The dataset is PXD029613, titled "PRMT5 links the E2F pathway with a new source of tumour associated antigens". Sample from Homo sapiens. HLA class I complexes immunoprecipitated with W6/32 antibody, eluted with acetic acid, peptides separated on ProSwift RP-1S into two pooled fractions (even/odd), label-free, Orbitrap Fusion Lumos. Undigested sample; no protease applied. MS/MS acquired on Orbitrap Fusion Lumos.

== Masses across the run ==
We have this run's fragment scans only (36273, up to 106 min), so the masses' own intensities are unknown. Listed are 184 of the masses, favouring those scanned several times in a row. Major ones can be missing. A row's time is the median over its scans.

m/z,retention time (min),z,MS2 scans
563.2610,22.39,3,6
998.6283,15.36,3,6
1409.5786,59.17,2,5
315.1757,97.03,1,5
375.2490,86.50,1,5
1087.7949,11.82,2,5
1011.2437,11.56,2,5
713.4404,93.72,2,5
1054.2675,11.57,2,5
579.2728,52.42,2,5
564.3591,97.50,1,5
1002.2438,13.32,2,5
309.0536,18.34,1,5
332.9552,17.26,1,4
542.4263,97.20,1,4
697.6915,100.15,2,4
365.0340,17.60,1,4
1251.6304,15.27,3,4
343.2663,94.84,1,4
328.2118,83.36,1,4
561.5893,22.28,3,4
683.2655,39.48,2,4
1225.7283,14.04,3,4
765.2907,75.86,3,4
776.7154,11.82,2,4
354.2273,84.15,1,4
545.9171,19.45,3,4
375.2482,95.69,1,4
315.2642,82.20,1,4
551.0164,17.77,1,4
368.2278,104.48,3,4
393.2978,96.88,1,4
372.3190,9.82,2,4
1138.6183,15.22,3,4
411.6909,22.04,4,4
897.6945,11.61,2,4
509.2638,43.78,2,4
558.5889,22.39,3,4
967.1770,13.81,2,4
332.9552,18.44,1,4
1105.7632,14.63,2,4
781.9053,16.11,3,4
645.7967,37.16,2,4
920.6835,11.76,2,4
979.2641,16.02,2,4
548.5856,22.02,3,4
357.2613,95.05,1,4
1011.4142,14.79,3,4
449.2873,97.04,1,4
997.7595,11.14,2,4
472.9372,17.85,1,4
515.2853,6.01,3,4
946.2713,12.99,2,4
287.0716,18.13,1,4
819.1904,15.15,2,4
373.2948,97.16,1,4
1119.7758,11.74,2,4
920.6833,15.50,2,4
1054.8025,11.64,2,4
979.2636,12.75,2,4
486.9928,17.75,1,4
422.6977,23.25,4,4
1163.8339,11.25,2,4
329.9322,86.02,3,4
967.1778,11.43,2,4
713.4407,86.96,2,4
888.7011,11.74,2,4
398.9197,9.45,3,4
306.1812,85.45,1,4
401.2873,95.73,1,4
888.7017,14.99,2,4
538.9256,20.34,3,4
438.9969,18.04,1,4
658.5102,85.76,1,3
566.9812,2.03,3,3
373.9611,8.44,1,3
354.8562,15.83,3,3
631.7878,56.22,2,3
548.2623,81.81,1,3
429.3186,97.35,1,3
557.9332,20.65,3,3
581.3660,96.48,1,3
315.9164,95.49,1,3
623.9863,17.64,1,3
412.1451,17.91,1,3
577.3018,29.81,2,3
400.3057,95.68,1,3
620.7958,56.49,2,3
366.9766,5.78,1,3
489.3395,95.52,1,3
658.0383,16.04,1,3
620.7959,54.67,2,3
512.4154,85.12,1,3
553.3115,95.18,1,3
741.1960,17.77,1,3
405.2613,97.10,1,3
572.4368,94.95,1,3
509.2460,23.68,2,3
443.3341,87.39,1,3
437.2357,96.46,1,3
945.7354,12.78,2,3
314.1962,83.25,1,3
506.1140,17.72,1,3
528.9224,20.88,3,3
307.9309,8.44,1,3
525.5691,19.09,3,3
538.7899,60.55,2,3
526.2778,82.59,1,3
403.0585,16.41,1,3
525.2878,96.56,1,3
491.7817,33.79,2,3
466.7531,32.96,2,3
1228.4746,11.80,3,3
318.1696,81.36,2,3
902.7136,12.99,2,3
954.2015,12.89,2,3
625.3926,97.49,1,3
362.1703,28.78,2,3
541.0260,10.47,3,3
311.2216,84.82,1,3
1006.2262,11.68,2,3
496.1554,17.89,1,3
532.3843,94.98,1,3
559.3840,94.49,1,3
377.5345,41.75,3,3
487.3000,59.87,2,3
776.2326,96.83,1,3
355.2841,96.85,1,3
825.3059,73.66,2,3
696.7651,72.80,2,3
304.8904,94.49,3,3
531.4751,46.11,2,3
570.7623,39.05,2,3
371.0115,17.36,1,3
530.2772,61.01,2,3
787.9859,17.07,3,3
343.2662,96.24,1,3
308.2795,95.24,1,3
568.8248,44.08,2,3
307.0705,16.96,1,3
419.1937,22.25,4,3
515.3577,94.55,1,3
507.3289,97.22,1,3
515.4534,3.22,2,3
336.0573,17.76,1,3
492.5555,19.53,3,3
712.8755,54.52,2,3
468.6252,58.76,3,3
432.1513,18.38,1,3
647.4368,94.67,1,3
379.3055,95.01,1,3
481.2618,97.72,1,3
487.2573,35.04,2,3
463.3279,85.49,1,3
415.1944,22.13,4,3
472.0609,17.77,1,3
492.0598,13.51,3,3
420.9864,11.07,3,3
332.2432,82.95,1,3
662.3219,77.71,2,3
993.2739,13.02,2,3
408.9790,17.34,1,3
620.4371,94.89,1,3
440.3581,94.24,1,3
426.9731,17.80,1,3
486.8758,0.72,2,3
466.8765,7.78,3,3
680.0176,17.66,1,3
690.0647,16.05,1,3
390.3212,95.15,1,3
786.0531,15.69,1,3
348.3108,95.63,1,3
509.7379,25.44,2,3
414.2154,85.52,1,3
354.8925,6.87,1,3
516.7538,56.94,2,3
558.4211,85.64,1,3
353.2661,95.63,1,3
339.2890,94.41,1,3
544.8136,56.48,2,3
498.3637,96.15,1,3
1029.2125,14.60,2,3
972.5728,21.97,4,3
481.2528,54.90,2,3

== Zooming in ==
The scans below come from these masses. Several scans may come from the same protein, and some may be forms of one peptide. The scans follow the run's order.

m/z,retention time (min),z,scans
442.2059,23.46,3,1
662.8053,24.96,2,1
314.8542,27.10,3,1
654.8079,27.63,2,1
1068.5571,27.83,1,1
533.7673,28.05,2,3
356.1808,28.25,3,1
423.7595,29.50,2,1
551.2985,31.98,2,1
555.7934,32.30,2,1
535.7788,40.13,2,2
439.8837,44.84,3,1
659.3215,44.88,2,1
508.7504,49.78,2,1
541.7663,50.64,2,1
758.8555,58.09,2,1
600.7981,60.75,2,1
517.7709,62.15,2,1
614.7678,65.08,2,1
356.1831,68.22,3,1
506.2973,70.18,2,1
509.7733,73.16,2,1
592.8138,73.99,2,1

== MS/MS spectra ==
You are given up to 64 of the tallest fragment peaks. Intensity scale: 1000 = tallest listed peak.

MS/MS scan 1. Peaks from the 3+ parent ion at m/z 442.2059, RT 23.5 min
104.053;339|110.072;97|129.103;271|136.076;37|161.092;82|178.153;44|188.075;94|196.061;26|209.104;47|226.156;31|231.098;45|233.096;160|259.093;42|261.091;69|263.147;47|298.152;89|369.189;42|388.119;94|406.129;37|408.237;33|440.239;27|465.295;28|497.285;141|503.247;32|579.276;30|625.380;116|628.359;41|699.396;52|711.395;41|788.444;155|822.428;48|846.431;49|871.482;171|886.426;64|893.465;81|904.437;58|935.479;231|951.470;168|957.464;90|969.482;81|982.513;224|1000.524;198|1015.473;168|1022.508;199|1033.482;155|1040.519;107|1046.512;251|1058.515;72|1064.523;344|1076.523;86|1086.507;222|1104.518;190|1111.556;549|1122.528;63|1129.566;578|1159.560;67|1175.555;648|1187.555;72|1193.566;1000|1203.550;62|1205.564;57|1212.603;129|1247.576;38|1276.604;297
Sequence: MEEM[Oxidation]YKKAHAA
How sure: probable
Could also be: M[Oxidation]EEMYKKAHAA, unlikely
Labelled peaks for the leading candidate:
Imm-M: 104.053
Imm-H: 110.072
Imm-Y: 136.076
y2: 161.092
internal AH: 209.104
internal EE-CO: 231.098
a2: 233.096
internal EE: 259.093
b2: 261.091
y3: 298.152
y4: 369.189
internal EEM[Oxidation]-H2O: 388.119
internal EEM[Oxidation]: 406.129
internal KAHA: 408.237
internal KKAH: 465.295
y5: 497.285
y6: 625.380
y7: 788.444
y8-CH4SO: 871.482
y8: 935.479
y9-CH4SO: 1000.524
y9-H2O: 1046.512
y9: 1064.523
y10-CH4SO: 1129.566
y10-H2O: 1175.555
y10: 1193.566

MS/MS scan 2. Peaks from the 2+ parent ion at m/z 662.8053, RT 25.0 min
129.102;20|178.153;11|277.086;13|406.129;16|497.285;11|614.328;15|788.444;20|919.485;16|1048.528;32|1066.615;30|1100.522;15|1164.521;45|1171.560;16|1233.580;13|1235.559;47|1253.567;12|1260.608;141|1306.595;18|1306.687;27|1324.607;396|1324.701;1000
Sequence: M[Oxidation]EEMYKKAHAA
How sure: probable
Labelled peaks:
b2: 277.086
b3: 406.129
y5: 497.285
y7: 788.444
y8: 919.485
y9: 1048.528
b9-CH4SO: 1100.522
b9: 1164.521
b10-CH4SO: 1171.560
b10: 1235.559
precursor: 1324.607

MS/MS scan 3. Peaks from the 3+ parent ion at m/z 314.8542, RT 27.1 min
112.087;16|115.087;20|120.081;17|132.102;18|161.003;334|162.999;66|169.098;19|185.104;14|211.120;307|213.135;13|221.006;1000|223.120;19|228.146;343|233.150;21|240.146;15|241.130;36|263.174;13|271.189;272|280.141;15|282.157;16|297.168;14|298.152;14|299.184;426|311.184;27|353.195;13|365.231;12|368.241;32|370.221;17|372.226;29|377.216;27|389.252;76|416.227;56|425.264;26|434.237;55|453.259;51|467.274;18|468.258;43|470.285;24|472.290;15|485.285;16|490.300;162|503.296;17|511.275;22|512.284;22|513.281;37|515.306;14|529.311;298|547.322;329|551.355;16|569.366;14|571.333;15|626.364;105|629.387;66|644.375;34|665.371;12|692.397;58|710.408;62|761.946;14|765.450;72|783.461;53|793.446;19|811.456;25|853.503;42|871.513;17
Sequence: ARAPGTRTL
How sure: confident
Labelled peaks:
Imm-R-NH3: 112.087
y1: 132.102
internal AP: 169.098
b2-NH3: 211.120
b2: 228.146
y2: 233.150
a3: 271.189
b3-NH3: 282.157
b3: 299.184
y3-NH3: 372.226
y3: 389.252
internal GTRT: 416.227
a5: 425.264
b5: 453.259
y4-H2O: 472.290
y4: 490.300
internal PGTRT: 513.281
y5-H2O: 529.311
y5: 547.322
y6-H2O: 626.364
y6: 644.375
b7-H2O: 692.397
b7: 710.408
a8: 783.461
b8-H2O: 793.446
b8: 811.456
y8-H2O: 853.503
y8: 871.513

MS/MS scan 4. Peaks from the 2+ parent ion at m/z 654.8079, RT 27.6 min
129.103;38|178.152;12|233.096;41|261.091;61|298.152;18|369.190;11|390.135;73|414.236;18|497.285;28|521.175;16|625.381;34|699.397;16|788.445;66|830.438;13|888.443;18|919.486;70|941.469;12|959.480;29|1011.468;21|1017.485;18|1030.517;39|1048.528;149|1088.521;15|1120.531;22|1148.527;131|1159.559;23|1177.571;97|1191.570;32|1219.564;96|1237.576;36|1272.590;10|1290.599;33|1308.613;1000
Against scan 1, the neutral mass is about 15.99 Da lighter. Shared peaks include scan 1's b2, y3, y4, y5, y6 and y7. Shifted by that mass: scan 1's y8 to 919.486, y9 to 1048.528, y10 to 1177.571.
Sequence: MEEMYKKAHAA
How sure: confident
Labelled peaks:
a2: 233.096
b2: 261.091
y3: 298.152
y4: 369.190
b3: 390.135
y5: 497.285
b4: 521.175
y6: 625.381
y7: 788.445
y8: 919.486
b8: 1011.468
y9-H2O: 1030.517
y9: 1048.528
a9: 1120.531
b9: 1148.527
y10-H2O: 1159.559
y10: 1177.571
a10: 1191.570
b10: 1219.564
precursor: 1308.613

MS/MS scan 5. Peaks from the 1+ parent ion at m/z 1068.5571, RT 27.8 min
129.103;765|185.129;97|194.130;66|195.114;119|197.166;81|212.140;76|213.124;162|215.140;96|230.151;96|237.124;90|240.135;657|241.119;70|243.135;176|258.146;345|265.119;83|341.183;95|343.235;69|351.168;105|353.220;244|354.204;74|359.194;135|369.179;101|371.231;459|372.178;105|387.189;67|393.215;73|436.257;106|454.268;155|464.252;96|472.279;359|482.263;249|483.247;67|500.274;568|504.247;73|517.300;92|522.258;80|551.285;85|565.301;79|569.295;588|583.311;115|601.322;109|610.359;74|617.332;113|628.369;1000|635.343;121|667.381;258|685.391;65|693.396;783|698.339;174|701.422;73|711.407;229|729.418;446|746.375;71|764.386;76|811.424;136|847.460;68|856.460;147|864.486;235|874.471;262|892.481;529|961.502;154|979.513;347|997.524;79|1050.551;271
Sequence: KELEKTYSA
How sure: confident
Labelled peaks:
internal EL-CO: 215.140
a2: 230.151
internal TY-CO: 237.124
internal EL: 243.135
b2: 258.146
internal TY: 265.119
internal EKT-H2O: 341.183
a3: 343.235
internal EKT: 359.194
b3: 371.231
internal ELE: 372.178
internal KTY: 393.215
a4: 472.279
b4-H2O: 482.263
b4-NH3: 483.247
b4: 500.274
internal EKTY: 522.258
y5-H2O: 551.285
y5: 569.295
b5-H2O: 610.359
b5: 628.369
y6: 698.339
a6: 701.422
b6-H2O: 711.407
b6: 729.418
y7: 811.424
a7: 864.486
b7-H2O: 874.471
b7: 892.481
b8-H2O: 961.502
b8: 979.513
precursor-H2O: 1050.551

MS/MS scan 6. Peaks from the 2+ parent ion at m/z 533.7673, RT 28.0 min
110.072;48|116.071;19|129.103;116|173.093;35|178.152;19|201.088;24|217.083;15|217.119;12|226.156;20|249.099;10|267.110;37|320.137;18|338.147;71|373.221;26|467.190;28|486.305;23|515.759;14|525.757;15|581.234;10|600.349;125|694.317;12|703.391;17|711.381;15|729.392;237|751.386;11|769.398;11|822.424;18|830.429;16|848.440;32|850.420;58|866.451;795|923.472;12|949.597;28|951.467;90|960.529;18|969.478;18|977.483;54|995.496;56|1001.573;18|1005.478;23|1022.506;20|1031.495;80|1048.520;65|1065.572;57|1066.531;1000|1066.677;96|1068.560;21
Sequence: AEHENLRTP
How sure: confident
Labelled peaks:
Imm-H: 110.072
y1: 116.071
a2: 173.093
b2: 201.088
y2: 217.119
internal EH-H2O: 249.099
internal EH: 267.110
b3-H2O: 320.137
b3: 338.147
y3: 373.221
b4: 467.190
y4: 486.305
b5: 581.234
y5: 600.349
b6: 694.317
y6-H2O: 711.381
y6: 729.392
a7: 822.424
y7-H2O: 848.440
b7: 850.420
y7: 866.451
a8: 923.472
b8: 951.467
y8-H2O: 977.483
y8: 995.496
precursor: 1066.531

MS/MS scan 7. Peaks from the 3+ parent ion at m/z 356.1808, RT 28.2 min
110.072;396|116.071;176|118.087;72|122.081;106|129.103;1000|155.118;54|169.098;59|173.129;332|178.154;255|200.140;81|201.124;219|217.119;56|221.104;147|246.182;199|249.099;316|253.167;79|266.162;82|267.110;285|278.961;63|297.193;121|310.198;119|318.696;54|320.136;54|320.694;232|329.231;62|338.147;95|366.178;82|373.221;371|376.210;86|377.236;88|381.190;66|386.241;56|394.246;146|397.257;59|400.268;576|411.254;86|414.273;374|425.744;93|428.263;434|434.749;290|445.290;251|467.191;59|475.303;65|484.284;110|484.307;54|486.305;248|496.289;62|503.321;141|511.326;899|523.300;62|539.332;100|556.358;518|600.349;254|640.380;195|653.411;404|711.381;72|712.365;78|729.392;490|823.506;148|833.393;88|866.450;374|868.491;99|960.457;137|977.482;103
Same neutral mass as scan 6, in a different charge state and at about the same time. The peaks in common include scan 6's b4, y1, y2, y3, y4, y5, y6 and y7.
Sequence: AEHENLRTP
How sure: confident
Labelled peaks:
Imm-H: 110.072
y1: 116.071
y2: 217.119
b3-H2O: 320.136
b3: 338.147
y3: 373.221
b4: 467.191
y4: 486.305
y5: 600.349
y6-H2O: 711.381
y6-NH3: 712.365
y6: 729.392
b7-NH3: 833.393
y7: 866.450
y8-H2O: 977.482

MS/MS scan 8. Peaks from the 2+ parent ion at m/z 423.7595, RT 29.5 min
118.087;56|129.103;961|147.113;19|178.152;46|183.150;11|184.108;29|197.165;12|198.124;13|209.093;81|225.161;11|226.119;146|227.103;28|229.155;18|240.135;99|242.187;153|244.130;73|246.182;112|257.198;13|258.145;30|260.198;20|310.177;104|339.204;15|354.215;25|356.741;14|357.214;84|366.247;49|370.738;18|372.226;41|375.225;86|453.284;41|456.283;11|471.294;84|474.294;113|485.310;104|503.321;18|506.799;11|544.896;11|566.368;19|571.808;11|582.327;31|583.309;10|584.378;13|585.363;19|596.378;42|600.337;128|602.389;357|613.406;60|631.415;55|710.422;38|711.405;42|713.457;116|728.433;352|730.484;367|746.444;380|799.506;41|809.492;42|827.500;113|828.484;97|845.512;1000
Sequence: none found

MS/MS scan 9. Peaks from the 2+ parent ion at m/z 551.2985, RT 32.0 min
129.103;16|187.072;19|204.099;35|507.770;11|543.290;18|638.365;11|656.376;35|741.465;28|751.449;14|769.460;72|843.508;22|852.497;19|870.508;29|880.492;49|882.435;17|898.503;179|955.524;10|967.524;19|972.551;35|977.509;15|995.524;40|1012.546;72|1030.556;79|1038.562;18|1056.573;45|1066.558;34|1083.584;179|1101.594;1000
Sequence: EERKILENA
How sure: confident
Labelled peaks:
y2-NH3: 187.072
y2: 204.099
b4: 543.290
b5-H2O: 638.365
b5: 656.376
a6: 741.465
b6-H2O: 751.449
b6: 769.460
y7: 843.508
a7: 870.508
b7-H2O: 880.492
b7: 898.503
y8-NH3: 955.524
y8: 972.551
b8-NH3: 995.524
b8: 1012.546
precursor: 1101.594

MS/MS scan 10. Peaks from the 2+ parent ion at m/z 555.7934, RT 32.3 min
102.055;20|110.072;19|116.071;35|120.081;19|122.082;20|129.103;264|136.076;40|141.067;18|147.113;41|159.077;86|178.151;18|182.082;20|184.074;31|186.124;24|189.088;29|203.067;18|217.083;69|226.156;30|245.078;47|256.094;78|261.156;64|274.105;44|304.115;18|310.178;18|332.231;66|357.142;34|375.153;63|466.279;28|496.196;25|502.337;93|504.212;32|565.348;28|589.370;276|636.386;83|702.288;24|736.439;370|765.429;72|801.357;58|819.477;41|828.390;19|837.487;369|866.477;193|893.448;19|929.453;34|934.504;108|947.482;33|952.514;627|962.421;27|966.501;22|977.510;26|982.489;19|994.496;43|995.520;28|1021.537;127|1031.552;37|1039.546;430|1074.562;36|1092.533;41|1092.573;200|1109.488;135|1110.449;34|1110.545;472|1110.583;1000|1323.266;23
Sequence: ASDTFSGIGKK
How sure: confident
Labelled peaks:
Imm-F: 120.081
y1-H2O: 129.103
b2-H2O: 141.067
y1: 147.113
b2: 159.077
internal GK: 186.124
internal DT-CO: 189.088
internal SD: 203.067
internal DT: 217.083
b3-H2O: 256.094
b3: 274.105
internal SDT: 304.115
y3: 332.231
b4-H2O: 357.142
b4: 375.153
y5: 502.337
b5-H2O: 504.212
y6: 589.370
y7: 736.439
y8-H2O: 819.477
y8: 837.487
y9-H2O: 934.504
y9: 952.514
y10-H2O: 1021.537
y10: 1039.546
precursor: 1110.583

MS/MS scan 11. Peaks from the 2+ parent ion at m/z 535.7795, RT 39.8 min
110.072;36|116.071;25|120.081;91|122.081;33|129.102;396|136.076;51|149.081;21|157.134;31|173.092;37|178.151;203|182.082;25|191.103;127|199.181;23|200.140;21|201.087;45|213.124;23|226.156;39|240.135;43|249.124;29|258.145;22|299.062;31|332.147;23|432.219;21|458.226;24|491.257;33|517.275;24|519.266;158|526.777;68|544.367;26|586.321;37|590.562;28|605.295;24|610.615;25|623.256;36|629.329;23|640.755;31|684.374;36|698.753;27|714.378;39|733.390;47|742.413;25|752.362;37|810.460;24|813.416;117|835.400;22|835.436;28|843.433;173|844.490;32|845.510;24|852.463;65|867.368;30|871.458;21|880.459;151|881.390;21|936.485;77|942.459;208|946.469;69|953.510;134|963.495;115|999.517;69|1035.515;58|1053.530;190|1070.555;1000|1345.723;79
Sequence: KEEAKFFTA
How sure: confident
Labelled peaks:
Imm-F: 120.081
y2-H2O: 173.092
y2: 191.103
b2-H2O: 240.135
b2: 258.145
b7-NH3++: 432.219
b4: 458.226
b8++: 491.257
precursor-H2O++: 526.777
b5: 586.321
y6: 684.374
b6: 733.390
y7: 813.416
a7: 852.463
b7: 880.459
y8: 942.459
b8-H2O: 963.495
precursor: 1070.555

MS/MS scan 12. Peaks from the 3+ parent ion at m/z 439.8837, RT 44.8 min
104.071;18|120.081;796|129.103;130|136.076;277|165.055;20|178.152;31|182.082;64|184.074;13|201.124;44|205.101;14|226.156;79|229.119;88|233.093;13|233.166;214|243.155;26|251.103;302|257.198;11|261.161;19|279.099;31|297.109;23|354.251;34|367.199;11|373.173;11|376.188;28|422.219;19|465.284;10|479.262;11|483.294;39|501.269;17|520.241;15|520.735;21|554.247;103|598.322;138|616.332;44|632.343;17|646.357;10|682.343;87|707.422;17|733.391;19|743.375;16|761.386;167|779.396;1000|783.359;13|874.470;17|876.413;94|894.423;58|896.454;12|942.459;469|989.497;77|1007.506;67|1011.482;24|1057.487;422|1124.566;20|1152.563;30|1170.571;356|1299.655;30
Sequence: FIDYPKKEDY
How sure: confident
Labelled peaks:
Imm-F: 120.081
Imm-Y: 136.076
y1: 182.082
internal ID-CO: 201.124
internal PK: 226.156
internal ID: 229.119
a2: 233.166
internal KK: 257.198
b2: 261.161
y2-H2O: 279.099
y2: 297.109
internal PKK: 354.251
internal KED: 373.173
b3: 376.188
internal PKKE: 483.294
internal KKED: 501.269
y8-H2O++: 520.241
y8-NH3++: 520.735
y4: 554.247
internal PKKED: 598.322
y5: 682.343
y6-H2O: 761.386
y6: 779.396
y7: 942.459
y8: 1057.487
y9-H2O: 1152.563
y9: 1170.571

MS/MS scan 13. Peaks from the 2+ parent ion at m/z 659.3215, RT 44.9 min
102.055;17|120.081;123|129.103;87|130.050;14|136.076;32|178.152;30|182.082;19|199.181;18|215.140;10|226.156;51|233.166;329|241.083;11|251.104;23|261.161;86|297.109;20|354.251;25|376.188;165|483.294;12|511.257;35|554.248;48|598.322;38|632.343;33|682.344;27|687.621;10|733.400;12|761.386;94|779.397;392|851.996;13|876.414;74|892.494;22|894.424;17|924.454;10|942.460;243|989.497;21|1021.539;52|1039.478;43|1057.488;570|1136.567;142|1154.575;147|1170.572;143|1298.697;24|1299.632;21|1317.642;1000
The same neutral mass as scan 12, in a different charge state and at about the same time. Shared peaks include scan 12's y1, y2, y4, y5, y6, y7, y8 and y9.
Sequence: FIDYPKKEDY
How sure: confident
Labelled peaks:
Imm-E: 102.055
Imm-F: 120.081
Imm-Y: 136.076
y1: 182.082
internal PK: 226.156
a2: 233.166
b2: 261.161
y2: 297.109
internal PKK: 354.251
b3: 376.188
internal PKKE: 483.294
y4: 554.248
internal PKKED: 598.322
y5: 682.344
y6-H2O: 761.386
y6: 779.397
b7: 892.494
y7-H2O: 924.454
y7: 942.460
b8: 1021.539
y8-H2O: 1039.478
y8: 1057.488
b9: 1136.567
y9: 1170.572
precursor: 1317.642

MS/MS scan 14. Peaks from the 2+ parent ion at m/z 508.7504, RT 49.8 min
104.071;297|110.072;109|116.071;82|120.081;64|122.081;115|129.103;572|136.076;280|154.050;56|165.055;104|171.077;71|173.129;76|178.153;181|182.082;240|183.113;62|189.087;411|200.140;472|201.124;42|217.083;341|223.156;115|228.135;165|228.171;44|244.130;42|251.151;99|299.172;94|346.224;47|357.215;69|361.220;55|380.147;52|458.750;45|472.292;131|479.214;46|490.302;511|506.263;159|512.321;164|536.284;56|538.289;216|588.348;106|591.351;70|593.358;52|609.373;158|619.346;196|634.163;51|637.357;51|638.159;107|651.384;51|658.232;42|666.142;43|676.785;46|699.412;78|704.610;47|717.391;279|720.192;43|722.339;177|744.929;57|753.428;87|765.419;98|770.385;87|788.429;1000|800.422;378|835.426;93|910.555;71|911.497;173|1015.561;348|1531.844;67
Sequence: SEYVKDIY
How sure: confident
Labelled peaks:
Imm-Y: 136.076
y1: 182.082
a2: 189.087
b2: 217.083
internal KDI: 357.215
b3: 380.147
b4: 479.214
internal YVKD: 506.263
y4: 538.289
y5-H2O: 619.346
y5: 637.357
b6: 722.339
y6: 800.422
b7: 835.426
Probable second peptide in the scan: NLAENISRV (2+), giving b2 228.135, b3 299.172, y3 361.220, y5 588.348, y6 717.391, y7 788.429

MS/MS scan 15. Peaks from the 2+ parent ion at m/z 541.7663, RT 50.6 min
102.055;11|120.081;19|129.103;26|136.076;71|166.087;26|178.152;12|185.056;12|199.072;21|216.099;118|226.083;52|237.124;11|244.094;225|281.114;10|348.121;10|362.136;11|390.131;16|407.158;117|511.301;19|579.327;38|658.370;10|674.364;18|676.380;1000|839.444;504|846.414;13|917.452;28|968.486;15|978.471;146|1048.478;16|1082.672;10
Sequence: NEYPSRVAF
How sure: confident
Labelled peaks:
Imm-E: 102.055
Imm-F: 120.081
Imm-Y: 136.076
y1: 166.087
a2: 216.099
b2-H2O: 226.083
y2: 237.124
b2: 244.094
b3-NH3: 390.131
b3: 407.158
internal PSRVA: 511.301
y5: 579.327
y6-H2O: 658.370
y6: 676.380
y7: 839.444
b7: 846.414
b8: 917.452
y8: 968.486

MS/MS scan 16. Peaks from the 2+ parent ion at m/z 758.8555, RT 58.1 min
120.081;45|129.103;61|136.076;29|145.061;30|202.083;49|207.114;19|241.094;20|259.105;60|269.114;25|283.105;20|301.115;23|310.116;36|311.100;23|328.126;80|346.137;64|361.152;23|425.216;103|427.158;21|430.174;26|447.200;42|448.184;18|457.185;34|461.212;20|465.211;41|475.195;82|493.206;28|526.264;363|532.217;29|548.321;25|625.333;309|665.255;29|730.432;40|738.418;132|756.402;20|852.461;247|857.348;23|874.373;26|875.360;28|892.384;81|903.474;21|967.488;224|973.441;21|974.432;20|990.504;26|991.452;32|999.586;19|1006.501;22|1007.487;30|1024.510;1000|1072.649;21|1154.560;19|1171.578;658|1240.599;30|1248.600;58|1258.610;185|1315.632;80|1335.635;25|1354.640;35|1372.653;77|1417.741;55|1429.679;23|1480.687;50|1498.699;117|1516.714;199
Sequence: SGGGSFGDNLVTRSY
How sure: confident
Labelled peaks:
Imm-F: 120.081
Imm-Y: 136.076
b2: 145.061
b3: 202.083
b4-H2O: 241.094
b4: 259.105
y2: 269.114
b5-H2O: 328.126
b5: 346.137
y3: 425.216
a6: 465.211
b6-H2O: 475.195
b6: 493.206
y4: 526.264
b7-H2O: 532.217
y5: 625.333
b8: 665.255
y6: 738.418
y7: 852.461
b10-H2O: 874.373
b10-NH3: 875.360
b10: 892.384
y8: 967.488
b11-H2O: 973.441
b11-NH3: 974.432
b11: 991.452
y9-H2O: 1006.501
y9-NH3: 1007.487
y9: 1024.510
y10-NH3: 1154.560
y10: 1171.578
y11-H2O: 1240.599
b13: 1248.600
y11: 1258.610
y12: 1315.632
b14: 1335.635
y13-H2O: 1354.640
y13: 1372.653
y14: 1429.679
precursor: 1516.714

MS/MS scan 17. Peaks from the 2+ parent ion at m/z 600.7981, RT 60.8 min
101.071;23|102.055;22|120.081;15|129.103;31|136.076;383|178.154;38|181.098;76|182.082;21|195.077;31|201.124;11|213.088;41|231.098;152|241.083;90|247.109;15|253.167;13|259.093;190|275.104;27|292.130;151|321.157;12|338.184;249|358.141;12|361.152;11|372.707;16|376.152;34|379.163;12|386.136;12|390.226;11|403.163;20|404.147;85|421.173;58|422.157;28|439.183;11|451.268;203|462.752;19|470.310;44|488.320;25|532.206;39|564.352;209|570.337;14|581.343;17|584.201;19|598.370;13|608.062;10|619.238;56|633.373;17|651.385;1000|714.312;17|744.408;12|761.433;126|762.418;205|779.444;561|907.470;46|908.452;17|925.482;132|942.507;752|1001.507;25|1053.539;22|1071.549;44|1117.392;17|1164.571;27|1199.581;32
Sequence: EEYQSLIRY
How sure: confident
Labelled peaks:
Imm-Q: 101.071
a1: 102.055
Imm-Y: 136.076
y1: 182.082
internal SL: 201.124
a2: 231.098
b2-H2O: 241.083
b2: 259.093
internal YQ: 292.130
y2-NH3: 321.157
y2: 338.184
internal YQS-H2O: 361.152
internal YQS: 379.163
y6++: 390.226
internal EYQ-H2O: 403.163
b3-H2O: 404.147
internal EYQ: 421.173
b3: 422.157
y3: 451.268
y7-H2O++: 462.752
internal SLIR: 470.310
b4-H2O: 532.206
y4: 564.352
b5-H2O: 619.238
y5-H2O: 633.373
y5: 651.385
y6-H2O: 761.433
y6-NH3: 762.418
y6: 779.444
y7-NH3: 925.482
y7: 942.507
b8-H2O: 1001.507
y8-H2O: 1053.539
y8: 1071.549

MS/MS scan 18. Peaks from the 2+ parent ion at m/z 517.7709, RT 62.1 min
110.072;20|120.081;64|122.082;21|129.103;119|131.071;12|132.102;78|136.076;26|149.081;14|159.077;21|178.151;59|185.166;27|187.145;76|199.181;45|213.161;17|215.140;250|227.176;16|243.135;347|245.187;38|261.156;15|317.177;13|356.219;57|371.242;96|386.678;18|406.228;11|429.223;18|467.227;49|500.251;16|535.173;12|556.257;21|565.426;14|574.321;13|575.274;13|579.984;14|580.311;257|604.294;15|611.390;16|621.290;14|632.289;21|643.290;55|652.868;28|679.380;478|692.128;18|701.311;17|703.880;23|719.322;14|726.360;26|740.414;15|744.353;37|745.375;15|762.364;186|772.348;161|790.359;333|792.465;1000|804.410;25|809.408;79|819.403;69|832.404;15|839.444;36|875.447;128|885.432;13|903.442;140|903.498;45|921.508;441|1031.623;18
Sequence: ASLM[Oxidation]HSFIL
How sure: confident
Labelled peaks:
Imm-H: 110.072
Imm-F: 120.081
y1: 132.102
b2: 159.077
y2-H2O: 227.176
y2: 245.187
b7-H2O++: 386.678
b5: 556.257
b6: 643.290
b7-CH4SO: 726.360
y6-H2O: 745.375
a7: 762.364
b7-H2O: 772.348
b7: 790.359
b8-CH4SO: 839.444
a8: 875.447
b8-H2O: 885.432
b8: 903.442

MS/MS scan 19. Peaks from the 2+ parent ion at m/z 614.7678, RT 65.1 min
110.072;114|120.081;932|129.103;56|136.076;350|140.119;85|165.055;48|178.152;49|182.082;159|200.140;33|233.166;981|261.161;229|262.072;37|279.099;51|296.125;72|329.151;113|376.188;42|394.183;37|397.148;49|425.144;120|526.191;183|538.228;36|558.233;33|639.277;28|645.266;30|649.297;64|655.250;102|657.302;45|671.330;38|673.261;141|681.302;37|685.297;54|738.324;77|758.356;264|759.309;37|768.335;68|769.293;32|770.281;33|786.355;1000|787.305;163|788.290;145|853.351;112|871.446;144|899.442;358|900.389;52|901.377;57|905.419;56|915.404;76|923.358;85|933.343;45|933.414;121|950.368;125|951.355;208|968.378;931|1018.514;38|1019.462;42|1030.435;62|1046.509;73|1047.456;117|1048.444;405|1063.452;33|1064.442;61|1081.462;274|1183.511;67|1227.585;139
Sequence: FLDDGHTFNY
How sure: confident
Labelled peaks:
Imm-H: 110.072
Imm-F: 120.081
Imm-Y: 136.076
y1: 182.082
a2: 233.166
b2: 261.161
y2-NH3: 279.099
y2: 296.125
b3: 376.188
internal DDGH: 425.144
a6: 657.302
y5: 681.302
b6: 685.297
y6: 738.324
b7-H2O: 768.335
y7: 853.351
a8: 905.419
b8-H2O: 915.404
b8: 933.414
y8-H2O: 950.368
y8-NH3: 951.355
y8: 968.378
a9: 1019.462
b9-NH3: 1030.435
b9: 1047.456
y9-H2O: 1063.452
y9-NH3: 1064.442
y9: 1081.462

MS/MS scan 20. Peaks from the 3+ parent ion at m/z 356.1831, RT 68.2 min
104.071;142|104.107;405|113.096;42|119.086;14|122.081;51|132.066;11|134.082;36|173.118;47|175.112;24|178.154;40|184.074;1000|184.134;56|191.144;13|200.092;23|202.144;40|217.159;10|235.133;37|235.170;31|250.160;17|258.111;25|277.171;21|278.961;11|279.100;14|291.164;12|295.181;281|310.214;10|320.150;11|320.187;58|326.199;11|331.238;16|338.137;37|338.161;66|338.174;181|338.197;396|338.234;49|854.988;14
Sequence: no confident match

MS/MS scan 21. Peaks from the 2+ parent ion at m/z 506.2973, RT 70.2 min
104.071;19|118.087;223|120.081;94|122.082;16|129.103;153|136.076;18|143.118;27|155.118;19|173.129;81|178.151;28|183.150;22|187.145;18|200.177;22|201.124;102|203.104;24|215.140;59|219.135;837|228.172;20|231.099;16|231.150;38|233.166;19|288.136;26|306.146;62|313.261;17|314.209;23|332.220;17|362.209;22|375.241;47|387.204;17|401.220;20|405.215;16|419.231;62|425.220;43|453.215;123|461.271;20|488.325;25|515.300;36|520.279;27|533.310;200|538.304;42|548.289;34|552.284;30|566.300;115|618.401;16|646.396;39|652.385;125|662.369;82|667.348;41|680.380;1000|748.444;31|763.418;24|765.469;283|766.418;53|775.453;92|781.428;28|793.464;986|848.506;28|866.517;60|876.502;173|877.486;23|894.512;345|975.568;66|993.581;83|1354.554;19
Sequence: KVFSAFITV
How sure: confident
Labelled peaks:
y1: 118.087
Imm-F: 120.081
internal IT-CO: 187.145
a2: 200.177
y2-H2O: 201.124
internal IT: 215.140
y2: 219.135
b2: 228.172
internal FSA-H2O: 288.136
internal FSA: 306.146
y3-H2O: 314.209
y3: 332.220
internal FIT: 362.209
b3: 375.241
internal VFSA: 405.215
internal SAFI: 419.231
internal FSAF: 453.215
b5-H2O: 515.300
b5: 533.310
a6: 652.385
b6-H2O: 662.369
b6: 680.380
a7: 765.469
y7-H2O: 766.418
b7-H2O: 775.453
b7: 793.464
a8: 866.517
b8-H2O: 876.502
b8-NH3: 877.486
b8: 894.512

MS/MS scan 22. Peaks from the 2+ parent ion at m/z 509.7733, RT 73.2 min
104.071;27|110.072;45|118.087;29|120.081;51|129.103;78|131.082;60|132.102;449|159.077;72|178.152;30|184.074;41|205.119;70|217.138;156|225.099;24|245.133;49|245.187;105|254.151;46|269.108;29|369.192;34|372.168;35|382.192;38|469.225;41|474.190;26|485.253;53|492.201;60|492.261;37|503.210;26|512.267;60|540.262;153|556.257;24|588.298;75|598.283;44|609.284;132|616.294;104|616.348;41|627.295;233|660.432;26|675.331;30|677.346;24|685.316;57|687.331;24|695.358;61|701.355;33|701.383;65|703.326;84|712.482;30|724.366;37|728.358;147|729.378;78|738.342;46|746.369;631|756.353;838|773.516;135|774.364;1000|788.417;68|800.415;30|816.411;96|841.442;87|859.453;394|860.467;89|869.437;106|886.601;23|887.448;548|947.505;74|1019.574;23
Compared with scan 18, the neutral mass is about 16.00 Da lighter. The peaks in common include that scan's b2, y1 and y2. Shifted by that mass: that scan's b5 to 540.262, b6 to 627.295, b7 to 774.364, b8 to 887.448.
Sequence: ASLMHSFIL
How sure: confident
Labelled peaks:
Imm-H: 110.072
Imm-F: 120.081
a2: 131.082
y1: 132.102
b2: 159.077
internal HS: 225.099
y2: 245.187
b3-H2O: 254.151
internal MH: 269.108
internal HSF: 372.168
internal LMH: 382.192
internal SLMH: 469.225
internal HSFI: 485.253
internal MHSF: 503.210
a5: 512.267
b5: 540.262
b6-H2O: 609.284
y5: 616.348
b6: 627.295
y6-H2O: 729.378
a7: 746.369
b7-H2O: 756.353
b7: 774.364
a8: 859.453
y7: 860.467
b8-H2O: 869.437
b8: 887.448
y8: 947.505
Probable second peptide in the scan: MIIKLITSV (2+), giving y1 118.087, y2 205.119, b2 245.133, y6 660.432, b6 712.482, y7 773.516, y8 886.601

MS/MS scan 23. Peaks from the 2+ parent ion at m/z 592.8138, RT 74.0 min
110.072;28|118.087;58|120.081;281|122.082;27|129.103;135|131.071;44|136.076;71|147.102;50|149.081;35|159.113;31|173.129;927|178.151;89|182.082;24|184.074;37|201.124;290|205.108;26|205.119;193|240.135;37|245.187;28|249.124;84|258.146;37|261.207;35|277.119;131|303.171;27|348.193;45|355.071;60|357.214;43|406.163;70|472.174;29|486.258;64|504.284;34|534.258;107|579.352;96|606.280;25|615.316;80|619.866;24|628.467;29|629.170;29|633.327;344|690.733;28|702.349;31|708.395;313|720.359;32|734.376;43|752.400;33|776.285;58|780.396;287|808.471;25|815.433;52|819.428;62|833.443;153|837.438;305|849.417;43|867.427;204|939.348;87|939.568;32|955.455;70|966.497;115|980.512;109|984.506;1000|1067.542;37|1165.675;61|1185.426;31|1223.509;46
Sequence: SIFEEKVFSV
How sure: confident
Labelled peaks:
y1: 118.087
Imm-F: 120.081
a2: 173.129
b2: 201.124
y2: 205.119
internal EK-H2O: 240.135
internal FE-CO: 249.124
internal EK: 258.146
internal FE: 277.119
b3: 348.193
internal EKV: 357.214
internal FEE: 406.163
internal EEKV: 486.258
internal EKVF: 504.284
internal FEEK: 534.258
y5: 579.352
b5: 606.280
y6: 708.395
b6: 734.376
b7-H2O: 815.433
y7-H2O: 819.428
b7: 833.443
y7: 837.438
y8-H2O: 966.497
b8: 980.512
y8: 984.506
b9: 1067.542

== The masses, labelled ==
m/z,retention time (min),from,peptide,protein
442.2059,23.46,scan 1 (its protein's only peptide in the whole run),MEEM[Oxidation]YKKAHAA (site uncertain),RPL5 (rests on one peptide)
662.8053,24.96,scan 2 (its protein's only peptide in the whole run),M[Oxidation]EEMYKKAHAA,RPL5 (rests on one peptide)
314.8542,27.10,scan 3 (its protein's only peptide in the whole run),ARAPGTRTL,MTX1 (rests on one peptide)
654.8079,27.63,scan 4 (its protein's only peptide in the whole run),MEEMYKKAHAA,RPL5 (rests on one peptide)
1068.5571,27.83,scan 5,KELEKTYSA,LMNA
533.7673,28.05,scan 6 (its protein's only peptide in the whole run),AEHENLRTP,PSD4 (rests on one peptide)
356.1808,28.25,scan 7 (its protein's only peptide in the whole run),AEHENLRTP,PSD4 (rests on one peptide)
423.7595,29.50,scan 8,no label,-
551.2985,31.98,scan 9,EERKILENA,STAT1
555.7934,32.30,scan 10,ASDTFSGIGKK,ADIRF
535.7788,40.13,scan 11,KEEAKFFTA,QARS1
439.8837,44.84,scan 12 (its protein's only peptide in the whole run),FIDYPKKEDY,PLAU (rests on one peptide)
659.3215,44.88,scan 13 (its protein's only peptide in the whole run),FIDYPKKEDY,PLAU (rests on one peptide)
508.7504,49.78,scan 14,SEYVKDIY,CCNB1
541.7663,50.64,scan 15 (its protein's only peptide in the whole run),NEYPSRVAF,YKT6 (rests on one peptide)
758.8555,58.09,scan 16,SGGGSFGDNLVTRSY,LMNA
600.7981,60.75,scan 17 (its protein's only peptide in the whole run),EEYQSLIRY,UFC1 (rests on one peptide)
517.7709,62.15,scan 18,ASLM[Oxidation]HSFIL,DYNLRB1
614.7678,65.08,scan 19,FLDDGHTFNY,GANAB
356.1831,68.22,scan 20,no label,-
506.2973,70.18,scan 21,KVFSAFITV,NUP188
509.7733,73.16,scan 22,ASLMHSFIL,DYNLRB1
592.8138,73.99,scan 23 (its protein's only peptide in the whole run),SIFEEKVFSV,RWDD2B (rests on one peptide)

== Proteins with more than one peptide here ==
- Scans 5 and 16: 2 peptides of Prelamin-A/C (LMNA, P02545). These scans cover residues 261-269 and 632-646 of its 664 residues.